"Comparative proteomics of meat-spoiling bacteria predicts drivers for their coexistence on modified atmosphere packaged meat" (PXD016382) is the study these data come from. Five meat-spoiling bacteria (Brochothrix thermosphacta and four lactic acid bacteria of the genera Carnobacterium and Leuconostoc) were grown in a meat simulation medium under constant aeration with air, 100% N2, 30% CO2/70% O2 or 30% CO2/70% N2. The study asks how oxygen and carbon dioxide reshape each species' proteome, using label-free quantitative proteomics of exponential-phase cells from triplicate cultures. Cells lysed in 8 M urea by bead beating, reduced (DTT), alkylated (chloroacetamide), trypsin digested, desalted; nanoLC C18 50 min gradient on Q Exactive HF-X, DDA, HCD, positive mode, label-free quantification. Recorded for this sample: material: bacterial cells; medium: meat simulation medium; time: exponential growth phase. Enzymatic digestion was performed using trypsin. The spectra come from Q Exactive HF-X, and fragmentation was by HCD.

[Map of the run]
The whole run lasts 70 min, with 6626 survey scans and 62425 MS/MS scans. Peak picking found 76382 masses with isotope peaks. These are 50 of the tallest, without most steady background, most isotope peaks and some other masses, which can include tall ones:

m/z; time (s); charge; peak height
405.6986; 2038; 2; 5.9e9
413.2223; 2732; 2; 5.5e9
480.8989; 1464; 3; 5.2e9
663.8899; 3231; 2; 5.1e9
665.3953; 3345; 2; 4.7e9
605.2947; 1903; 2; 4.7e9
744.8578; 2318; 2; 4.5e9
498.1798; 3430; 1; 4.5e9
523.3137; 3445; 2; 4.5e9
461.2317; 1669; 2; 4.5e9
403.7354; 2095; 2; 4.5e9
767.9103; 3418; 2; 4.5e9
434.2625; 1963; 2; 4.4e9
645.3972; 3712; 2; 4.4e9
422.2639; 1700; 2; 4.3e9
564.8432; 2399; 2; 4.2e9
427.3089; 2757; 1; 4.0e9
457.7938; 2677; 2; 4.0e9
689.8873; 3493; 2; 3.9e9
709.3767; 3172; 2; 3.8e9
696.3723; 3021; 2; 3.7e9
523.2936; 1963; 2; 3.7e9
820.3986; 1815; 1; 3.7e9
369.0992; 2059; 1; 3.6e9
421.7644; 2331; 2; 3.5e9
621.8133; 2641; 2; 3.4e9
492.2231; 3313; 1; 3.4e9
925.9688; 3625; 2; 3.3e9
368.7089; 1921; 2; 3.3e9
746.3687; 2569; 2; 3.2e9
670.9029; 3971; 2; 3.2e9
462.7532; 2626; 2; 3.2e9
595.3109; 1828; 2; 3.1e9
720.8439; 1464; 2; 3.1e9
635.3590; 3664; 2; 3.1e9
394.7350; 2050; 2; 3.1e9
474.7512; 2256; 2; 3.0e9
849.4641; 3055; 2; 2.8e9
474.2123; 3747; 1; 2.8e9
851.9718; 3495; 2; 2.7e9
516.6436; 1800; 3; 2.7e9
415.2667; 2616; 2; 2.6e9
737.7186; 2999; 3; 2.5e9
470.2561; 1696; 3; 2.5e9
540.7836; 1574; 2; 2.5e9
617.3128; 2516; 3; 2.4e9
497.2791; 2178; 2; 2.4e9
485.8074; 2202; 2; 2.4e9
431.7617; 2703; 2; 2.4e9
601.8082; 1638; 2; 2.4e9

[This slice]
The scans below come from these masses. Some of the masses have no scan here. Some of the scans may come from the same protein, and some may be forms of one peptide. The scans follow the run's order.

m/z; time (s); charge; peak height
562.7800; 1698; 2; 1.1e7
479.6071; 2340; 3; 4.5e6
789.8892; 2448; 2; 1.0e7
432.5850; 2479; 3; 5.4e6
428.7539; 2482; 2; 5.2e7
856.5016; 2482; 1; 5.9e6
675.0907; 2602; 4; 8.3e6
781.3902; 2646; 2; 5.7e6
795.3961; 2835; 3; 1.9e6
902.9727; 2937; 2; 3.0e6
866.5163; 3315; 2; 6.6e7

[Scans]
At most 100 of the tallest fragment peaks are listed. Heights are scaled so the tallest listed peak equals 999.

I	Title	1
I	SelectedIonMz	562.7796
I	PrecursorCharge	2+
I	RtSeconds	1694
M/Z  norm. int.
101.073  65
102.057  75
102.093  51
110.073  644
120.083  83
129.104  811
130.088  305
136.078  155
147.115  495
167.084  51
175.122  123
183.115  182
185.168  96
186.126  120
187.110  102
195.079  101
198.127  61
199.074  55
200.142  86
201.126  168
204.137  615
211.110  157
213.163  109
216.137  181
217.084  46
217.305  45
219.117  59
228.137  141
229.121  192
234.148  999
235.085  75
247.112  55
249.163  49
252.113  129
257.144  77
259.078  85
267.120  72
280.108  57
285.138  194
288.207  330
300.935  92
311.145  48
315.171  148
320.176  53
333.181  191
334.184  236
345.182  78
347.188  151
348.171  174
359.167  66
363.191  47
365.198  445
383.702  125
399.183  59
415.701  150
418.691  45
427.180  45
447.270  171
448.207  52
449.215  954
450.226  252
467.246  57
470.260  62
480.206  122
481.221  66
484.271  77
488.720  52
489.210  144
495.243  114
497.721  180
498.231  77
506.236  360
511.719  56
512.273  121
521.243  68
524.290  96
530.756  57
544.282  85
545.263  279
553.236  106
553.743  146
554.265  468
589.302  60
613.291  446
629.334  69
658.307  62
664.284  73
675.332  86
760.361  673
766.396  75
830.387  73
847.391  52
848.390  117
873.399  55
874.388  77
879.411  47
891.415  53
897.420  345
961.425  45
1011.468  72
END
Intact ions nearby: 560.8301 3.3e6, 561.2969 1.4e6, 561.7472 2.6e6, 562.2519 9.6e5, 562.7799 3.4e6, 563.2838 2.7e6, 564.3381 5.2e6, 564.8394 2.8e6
Peptide candidates: not identified

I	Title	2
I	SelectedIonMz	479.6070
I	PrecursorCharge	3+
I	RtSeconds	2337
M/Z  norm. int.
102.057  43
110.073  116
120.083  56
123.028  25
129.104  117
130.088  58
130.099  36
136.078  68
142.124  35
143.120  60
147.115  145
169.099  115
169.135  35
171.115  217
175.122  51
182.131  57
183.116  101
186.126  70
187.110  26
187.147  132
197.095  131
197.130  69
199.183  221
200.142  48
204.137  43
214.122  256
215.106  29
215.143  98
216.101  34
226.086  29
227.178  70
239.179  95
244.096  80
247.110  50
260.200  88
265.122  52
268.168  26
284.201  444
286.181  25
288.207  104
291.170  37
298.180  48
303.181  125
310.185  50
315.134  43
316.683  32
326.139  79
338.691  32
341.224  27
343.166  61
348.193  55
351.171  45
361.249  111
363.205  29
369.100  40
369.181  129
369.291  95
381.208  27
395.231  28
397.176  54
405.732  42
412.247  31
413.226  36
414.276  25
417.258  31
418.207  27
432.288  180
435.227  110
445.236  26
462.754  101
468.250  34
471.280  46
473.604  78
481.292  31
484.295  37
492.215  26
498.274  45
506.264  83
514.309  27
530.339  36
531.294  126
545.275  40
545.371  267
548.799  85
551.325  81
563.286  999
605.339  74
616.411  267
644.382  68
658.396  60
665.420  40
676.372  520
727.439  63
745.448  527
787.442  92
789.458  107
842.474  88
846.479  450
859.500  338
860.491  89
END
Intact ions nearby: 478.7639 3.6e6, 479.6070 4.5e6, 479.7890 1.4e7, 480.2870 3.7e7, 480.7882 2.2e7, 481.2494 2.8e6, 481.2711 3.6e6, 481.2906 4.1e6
Peptide candidates:
#1 KGDYIAILGASGSGK - highly likely
From: ABC transporter ATP-binding protein (MX635_00670, A0AAW8R7Q1)
Interpreted peaks: y1 147.115, y2 204.137, y3 291.170, y4 348.193, y5 435.227, y6 506.264, y7 563.286, y8 676.372, y8^2+ 338.691, y9 789.458, y9^2+ 395.231, y10 860.491, b2 186.126, y1-18 129.104, y1-17 130.088, y2-17 187.110, y7-18 545.275, b2-17 169.099, precursor-18^3+ 473.604, internal GAS 216.101, internal ILG 284.201, imm. Y 136.078
Probable second peptide in the scan: LTTIIDQR (2+), giving y1 175.122, b2 215.143, y2 303.181, y3 418.207, y4 531.294, y5 644.382, y7 846.479

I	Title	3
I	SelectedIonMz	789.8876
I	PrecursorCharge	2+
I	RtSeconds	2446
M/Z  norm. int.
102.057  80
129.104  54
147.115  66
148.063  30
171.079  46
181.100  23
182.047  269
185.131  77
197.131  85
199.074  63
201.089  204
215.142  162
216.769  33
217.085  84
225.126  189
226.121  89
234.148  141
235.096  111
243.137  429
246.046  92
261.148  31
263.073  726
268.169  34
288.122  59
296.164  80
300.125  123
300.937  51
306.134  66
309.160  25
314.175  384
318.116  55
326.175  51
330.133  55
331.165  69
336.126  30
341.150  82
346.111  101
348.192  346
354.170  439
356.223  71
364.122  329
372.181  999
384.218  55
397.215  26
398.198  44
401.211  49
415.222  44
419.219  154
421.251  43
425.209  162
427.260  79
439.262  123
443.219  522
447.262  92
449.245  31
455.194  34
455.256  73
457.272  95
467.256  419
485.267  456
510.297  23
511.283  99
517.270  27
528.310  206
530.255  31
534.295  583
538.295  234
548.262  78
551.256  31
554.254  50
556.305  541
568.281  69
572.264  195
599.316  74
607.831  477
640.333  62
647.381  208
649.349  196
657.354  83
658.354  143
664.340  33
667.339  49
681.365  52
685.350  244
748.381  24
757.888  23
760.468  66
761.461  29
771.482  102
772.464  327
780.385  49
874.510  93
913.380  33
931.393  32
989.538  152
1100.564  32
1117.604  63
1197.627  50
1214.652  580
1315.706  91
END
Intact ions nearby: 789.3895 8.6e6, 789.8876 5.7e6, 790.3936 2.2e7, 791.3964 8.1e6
Peptide candidates:
#1 DM[Oxidation]TPQDNLISVNSK isolated at M+1 - almost certain
From: Short chain dehydrogenase (RAK27_00845, A0AAW9K4E1)
Interpreted peaks: y1 147.115, y2 234.148, y3 348.192, y4 447.262, y5 534.295, y6 647.381, y7 760.468, y8 874.510, y9 989.538, y10 1117.604, y11 1214.652, y11^2+ 607.831, y12 1315.706, y12^2+ 658.354, b2 263.073, b3 364.122, b8 931.393, y1-18 129.104, y3-17 331.165, y5-17 517.270, y10-17 1100.564, y11-17 1197.627, y11-17^2+ 599.316, y12-18^2+ 649.349, b2-64 199.074, b3-64 300.125, b3-18 346.111, b8-18 913.380, a3 336.126, precursor-18^2+ 780.385, internal PQD 341.150, internal PQDN 455.194, internal PQDNL 568.281, internal PQDNLI 681.365

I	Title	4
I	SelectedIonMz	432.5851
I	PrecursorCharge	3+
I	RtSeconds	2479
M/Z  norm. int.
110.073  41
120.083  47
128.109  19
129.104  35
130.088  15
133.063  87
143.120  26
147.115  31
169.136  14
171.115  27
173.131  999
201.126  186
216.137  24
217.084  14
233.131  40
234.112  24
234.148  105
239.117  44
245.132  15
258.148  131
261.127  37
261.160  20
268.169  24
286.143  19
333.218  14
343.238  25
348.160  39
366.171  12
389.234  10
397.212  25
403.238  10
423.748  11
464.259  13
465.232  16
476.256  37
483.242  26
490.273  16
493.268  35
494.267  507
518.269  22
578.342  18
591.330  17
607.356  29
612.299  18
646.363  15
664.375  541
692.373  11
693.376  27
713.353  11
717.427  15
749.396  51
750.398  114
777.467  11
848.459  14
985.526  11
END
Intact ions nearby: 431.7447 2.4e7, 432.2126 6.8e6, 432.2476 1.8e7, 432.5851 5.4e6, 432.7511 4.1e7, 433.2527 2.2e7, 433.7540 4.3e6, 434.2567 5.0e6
Peptide candidates: unknown

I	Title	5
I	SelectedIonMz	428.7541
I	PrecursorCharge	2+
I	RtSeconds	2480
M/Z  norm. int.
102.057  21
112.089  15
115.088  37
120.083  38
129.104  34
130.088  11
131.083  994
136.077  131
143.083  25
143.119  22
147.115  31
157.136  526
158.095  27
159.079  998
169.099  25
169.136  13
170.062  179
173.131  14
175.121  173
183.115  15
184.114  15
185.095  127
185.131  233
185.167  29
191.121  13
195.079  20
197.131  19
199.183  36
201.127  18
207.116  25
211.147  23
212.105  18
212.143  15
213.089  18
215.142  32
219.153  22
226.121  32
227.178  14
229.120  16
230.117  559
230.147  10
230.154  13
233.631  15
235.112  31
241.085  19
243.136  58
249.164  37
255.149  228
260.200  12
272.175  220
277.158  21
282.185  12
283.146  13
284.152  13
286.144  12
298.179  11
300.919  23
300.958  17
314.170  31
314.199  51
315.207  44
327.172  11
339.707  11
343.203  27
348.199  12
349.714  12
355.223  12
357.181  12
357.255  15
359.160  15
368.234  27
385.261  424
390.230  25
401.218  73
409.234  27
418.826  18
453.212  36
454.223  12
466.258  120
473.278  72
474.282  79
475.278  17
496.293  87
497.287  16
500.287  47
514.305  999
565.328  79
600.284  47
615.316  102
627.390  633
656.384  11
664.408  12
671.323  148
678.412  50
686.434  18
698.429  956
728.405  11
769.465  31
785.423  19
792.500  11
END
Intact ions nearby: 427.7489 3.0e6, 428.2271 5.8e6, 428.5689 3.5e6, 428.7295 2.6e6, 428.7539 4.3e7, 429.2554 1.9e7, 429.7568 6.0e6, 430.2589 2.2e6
Peptide candidates:
#1 SAALELPR - almost certain
From: Short chain dehydrogenase (RAK27_00845, A0AAW9K4E1)
Interpreted peaks: y1 175.121, y2 272.175, y3 385.261, y4 514.305, y5 627.390, y5^2+ 314.199, y6 698.429, y6^2+ 349.714, y7 769.465, b2 159.079, b3 230.117, b4 343.203, y1-17 158.095, y2-17 255.149, y3-17 368.234, y4-18 496.293, b3-18 212.105, a2 131.083, a4 315.207, internal AA-28 115.088, internal AA 143.083, internal AL-28 157.136, internal AL 185.131, internal LP 211.147, internal LE-28 215.142, internal LE 243.136, imm. E 102.057, imm. R-17 112.089
Probable second peptide in the scan: EEAYILVGPHR (3+), giving y3 409.234, y4 466.258, y5 565.328, y6 678.412

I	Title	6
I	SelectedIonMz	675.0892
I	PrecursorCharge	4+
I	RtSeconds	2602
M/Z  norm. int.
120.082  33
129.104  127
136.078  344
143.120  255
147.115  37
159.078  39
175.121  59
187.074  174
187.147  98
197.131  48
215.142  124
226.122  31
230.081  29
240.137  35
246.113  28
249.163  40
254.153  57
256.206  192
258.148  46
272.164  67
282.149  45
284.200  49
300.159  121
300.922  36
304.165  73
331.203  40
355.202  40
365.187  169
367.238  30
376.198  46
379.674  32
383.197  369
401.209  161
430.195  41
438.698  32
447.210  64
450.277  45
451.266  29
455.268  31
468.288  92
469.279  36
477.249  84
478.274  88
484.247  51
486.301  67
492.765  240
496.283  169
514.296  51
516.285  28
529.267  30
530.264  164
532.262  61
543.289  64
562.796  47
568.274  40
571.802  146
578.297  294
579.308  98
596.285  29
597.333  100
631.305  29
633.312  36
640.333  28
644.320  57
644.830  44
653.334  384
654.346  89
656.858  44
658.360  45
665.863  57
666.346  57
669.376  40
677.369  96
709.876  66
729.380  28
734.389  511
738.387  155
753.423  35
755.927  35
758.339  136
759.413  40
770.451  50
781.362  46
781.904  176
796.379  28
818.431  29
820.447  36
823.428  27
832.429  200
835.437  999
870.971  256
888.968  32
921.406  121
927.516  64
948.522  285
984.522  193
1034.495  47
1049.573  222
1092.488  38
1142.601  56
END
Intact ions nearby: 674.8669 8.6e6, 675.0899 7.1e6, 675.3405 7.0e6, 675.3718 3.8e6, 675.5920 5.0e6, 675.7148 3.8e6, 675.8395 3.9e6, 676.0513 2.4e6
Peptide candidates:
#1 GEKDVNDYLTSGIYGTPQTKPEER - almost certain
From: YueI family protein (RAK27_16205, A0AAW9K335)
Interpreted peaks: y1 175.121, y2 304.165, y4 530.264, y5 658.360, y6 759.413, y8 984.522, y8^2+ 492.765, y9^2+ 543.289, y10 1142.601, y10^2+ 571.802, y11^2+ 653.334, y12^2+ 709.876, y13^2+ 738.387, y14^2+ 781.904, y15^2+ 832.429, y16^2+ 888.968, b2 187.074, b4 430.195, b5 529.267, b7 758.339, b7^2+ 379.674, b8 921.406, b9 1034.495, b10^2+ 568.274, y10-18^2+ 562.796, y13-18^2+ 729.380, y15-18^2+ 823.428, a2 159.078, internal SGI-18 240.137, internal TSG 246.113, internal SGI 258.148, internal KPE 355.202, internal PQTK 455.268, internal KPEE 484.247, imm. Y 136.078
Probable second peptide in the scan: EGLTITGVTTSNR (2+), giving b3 300.159, y3 376.198, b4 401.209, y4 477.249, b5 514.296, y5 578.297, y6 677.369, y7 734.389, y8 835.437, y9 948.522, y10 1049.573

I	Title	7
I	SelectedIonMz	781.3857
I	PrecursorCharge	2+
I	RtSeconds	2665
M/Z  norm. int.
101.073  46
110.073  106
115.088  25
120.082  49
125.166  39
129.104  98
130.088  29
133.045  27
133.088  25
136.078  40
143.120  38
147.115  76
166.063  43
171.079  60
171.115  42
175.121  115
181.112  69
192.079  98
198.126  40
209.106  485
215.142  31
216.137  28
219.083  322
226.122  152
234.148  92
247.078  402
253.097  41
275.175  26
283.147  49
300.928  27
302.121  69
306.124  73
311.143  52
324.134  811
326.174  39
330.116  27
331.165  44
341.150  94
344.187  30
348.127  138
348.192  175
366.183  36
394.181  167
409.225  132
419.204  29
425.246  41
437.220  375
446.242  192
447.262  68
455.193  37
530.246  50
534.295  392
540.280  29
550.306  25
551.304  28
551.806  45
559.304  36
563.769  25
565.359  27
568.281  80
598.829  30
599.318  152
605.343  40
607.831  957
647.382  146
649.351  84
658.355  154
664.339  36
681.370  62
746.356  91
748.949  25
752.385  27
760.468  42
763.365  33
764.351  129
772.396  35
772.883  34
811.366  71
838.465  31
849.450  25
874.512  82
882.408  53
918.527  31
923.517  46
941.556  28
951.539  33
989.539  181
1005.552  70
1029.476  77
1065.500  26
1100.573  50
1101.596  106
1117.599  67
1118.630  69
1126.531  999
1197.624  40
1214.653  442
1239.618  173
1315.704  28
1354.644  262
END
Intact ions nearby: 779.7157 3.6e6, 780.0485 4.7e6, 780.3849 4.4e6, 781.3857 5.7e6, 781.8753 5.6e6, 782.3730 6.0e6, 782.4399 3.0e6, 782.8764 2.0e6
Peptide candidates:
#1 DMTPQDNLISVNSK - highly likely
From: Short chain dehydrogenase (RAK27_00845, A0AAW9K4E1)
Interpreted peaks: y1 147.115, y2 234.148, y3 348.192, y4 447.262, y5 534.295, y6 647.382, y7 760.468, y8 874.512, y9 989.539, y10 1117.599, y10^2+ 559.304, y11 1214.653, y11^2+ 607.831, y12 1315.704, y12^2+ 658.355, b2 247.078, b3 348.127, y1-18 129.104, y1-17 130.088, y2-18 216.137, y3-17 331.165, y10-17 1100.573, y11-17 1197.624, y11-18^2+ 598.829, y11-17^2+ 599.318, y12-18^2+ 649.351, b3-18 330.116, a2 219.083, precursor-17^2+ 772.883, internal PQD 341.150, internal PQDN 455.193, internal PQDNL 568.281, internal PQDNLI 681.370, imm. Q 101.073
Probable second peptide in the scan: AHDLPFASYDGVDR (2+), giving y1 175.121, b2 209.106, b3 324.134, b4 437.220, y4 446.242, b7 752.385, y7 811.366, y8 882.408, y9 1029.476, y10 1126.531, y11 1239.618, y12 1354.644

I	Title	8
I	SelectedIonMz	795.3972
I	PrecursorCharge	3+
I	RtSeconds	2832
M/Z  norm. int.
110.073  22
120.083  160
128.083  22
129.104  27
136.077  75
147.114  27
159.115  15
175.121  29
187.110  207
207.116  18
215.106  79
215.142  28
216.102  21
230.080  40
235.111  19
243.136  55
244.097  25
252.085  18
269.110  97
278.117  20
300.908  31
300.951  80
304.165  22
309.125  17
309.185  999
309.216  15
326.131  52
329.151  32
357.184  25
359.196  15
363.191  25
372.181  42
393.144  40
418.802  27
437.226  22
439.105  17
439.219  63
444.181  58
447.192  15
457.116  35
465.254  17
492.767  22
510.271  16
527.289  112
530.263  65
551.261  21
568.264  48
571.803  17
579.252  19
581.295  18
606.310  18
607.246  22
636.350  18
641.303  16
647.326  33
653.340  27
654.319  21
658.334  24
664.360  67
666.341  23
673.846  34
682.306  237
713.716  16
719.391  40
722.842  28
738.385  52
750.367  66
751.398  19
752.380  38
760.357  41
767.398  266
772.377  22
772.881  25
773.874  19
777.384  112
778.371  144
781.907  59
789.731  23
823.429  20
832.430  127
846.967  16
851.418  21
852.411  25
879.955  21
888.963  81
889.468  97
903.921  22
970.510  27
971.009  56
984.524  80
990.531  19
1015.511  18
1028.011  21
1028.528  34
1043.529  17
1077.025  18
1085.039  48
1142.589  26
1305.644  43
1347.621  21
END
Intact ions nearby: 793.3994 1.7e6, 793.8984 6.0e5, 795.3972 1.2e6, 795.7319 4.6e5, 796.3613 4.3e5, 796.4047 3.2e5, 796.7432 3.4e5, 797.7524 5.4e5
Peptide candidates:
#1 DVNDYLTSGIYGTPQTKPEER isolated at M+1 - almost certain
From: YueI family protein (RAK27_16205, A0AAW9K335)
Interpreted peaks: y1 175.121, y2 304.165, y4 530.263, y8 984.524, y8^2+ 492.767, y10 1142.589, y10^2+ 571.803, y11 1305.644, y11^2+ 653.340, y13^2+ 738.385, y14^2+ 781.907, y15^2+ 832.430, y16^2+ 888.963, y17^2+ 970.510, y18^2+ 1028.011, y19^2+ 1085.039, b2 215.106, b3 329.151, b4 444.181, b5 607.246, y15-18^2+ 823.429, y16-18^2+ 879.955, a2 187.110, a5 579.252, internal LTSG 359.196, internal NDY 393.144, imm. Y 136.077, y16^2+ isotope 889.468, y17^2+ isotope 971.009

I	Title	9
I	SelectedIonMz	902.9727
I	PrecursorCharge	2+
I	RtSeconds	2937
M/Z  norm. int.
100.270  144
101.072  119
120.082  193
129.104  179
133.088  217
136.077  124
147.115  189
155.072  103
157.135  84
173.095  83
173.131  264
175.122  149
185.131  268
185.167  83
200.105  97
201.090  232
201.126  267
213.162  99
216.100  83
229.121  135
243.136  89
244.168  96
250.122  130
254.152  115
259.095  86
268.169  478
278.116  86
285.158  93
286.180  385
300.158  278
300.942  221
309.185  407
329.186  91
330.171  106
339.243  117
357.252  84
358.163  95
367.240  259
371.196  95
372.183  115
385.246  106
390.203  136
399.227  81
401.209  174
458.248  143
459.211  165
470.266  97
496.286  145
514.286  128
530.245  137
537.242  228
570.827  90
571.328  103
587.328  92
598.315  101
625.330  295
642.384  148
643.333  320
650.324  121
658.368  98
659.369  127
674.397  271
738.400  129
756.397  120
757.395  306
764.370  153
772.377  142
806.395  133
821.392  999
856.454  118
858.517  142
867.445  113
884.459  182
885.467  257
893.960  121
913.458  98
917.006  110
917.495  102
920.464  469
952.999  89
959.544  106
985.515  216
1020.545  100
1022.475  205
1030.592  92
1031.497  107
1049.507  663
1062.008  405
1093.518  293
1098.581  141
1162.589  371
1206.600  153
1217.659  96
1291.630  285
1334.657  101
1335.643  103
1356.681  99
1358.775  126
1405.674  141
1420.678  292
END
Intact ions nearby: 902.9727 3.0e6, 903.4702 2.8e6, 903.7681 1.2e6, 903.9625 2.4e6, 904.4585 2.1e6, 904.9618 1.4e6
Peptide candidates: unassigned

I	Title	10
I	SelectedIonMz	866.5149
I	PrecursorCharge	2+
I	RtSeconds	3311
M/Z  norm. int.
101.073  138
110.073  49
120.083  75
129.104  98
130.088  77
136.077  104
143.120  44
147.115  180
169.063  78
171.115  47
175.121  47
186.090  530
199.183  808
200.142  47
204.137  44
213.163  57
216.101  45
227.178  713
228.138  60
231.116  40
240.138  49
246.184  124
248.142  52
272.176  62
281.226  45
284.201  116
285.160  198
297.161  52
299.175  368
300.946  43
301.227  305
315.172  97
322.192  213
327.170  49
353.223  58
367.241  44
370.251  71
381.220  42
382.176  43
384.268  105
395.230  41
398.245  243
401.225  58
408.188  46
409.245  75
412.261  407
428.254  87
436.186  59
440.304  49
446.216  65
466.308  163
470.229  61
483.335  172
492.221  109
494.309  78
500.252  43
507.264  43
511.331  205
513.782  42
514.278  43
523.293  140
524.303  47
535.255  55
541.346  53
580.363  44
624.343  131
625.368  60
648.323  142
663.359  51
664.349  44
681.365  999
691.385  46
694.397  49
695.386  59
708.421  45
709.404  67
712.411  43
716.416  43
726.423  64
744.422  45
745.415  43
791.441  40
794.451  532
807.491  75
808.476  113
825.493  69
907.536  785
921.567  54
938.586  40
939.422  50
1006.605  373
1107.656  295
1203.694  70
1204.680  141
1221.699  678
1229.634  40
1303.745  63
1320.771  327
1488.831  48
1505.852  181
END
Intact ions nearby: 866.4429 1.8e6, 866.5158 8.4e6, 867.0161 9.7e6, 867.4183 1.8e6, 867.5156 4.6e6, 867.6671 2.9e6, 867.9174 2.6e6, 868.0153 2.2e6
Peptide candidates:
#1 LLGQVNTVLIGTNYVK - almost certain
From: Short chain dehydrogenase (RAK27_00845, A0AAW9K4E1)
Interpreted peaks: y1 147.115, y2 246.184, y3 409.245, y4 523.293, y5 624.343, y6 681.365, y7 794.451, y8 907.536, y9 1006.605, y10 1107.656, y11 1221.699, y12 1320.771, y14 1505.852, b2 227.178, b3 284.201, b4 412.261, b5 511.331, b7 726.423, b8 825.493, b9 938.586, y1-18 129.104, y1-17 130.088, y6-18 663.359, y11-18 1203.694, y11-17 1204.680, y12-17 1303.745, y14-17 1488.831, y14-18^2+ 744.422, b4-17 395.230, b5-17 494.309, b7-17 709.404, b8-18 807.491, a2 199.183, a4 384.268, a5 483.335, internal LG-28 143.120, internal LG 171.115, internal GQ 186.090, internal QV-28 200.142, internal VL 213.163, internal NT 216.101, internal QV 228.138, internal GQV 285.160, internal VNT-18 297.161, internal LGQ 299.175, internal VNT 315.172, internal LGQV 398.245, internal NTVL 428.254, internal GTNY 436.186, imm. Q 101.073, imm. Y 136.077

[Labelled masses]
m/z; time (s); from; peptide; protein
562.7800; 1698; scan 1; unassigned; -
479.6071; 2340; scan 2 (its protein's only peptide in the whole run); KGDYIAILGASGSGK; ABC transporter ATP-binding protein (A0AAW8R7Q1) (rests on one peptide)
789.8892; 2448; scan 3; DM[Oxidation]TPQDNLISVNSK isolated at M+1; Short chain dehydrogenase (A0AAW9K4E1)
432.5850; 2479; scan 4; unassigned; -
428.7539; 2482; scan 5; SAALELPR; Short chain dehydrogenase (A0AAW9K4E1)
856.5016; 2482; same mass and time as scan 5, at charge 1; SAALELPR; Short chain dehydrogenase (A0AAW9K4E1)
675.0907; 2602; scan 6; GEKDVNDYLTSGIYGTPQTKPEER; YueI family protein (A0AAW9K335)
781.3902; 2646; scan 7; DMTPQDNLISVNSK; Short chain dehydrogenase (A0AAW9K4E1)
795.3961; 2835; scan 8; DVNDYLTSGIYGTPQTKPEER isolated at M+1; YueI family protein (A0AAW9K335)
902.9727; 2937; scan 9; unassigned; -
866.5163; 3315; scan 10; LLGQVNTVLIGTNYVK; Short chain dehydrogenase (A0AAW9K4E1)

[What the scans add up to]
- Scans 3, 5, 7 and 10: 3 peptides of Short chain dehydrogenase (RAK27_00845, A0AAW9K4E1). These scans cover residues 74-103 and 139-146 of its 200 residues.
- Scans 6 and 8: 2 peptides of YueI family protein (RAK27_16205, A0AAW9K335). These scans cover residues 2-25 of its 151 residues.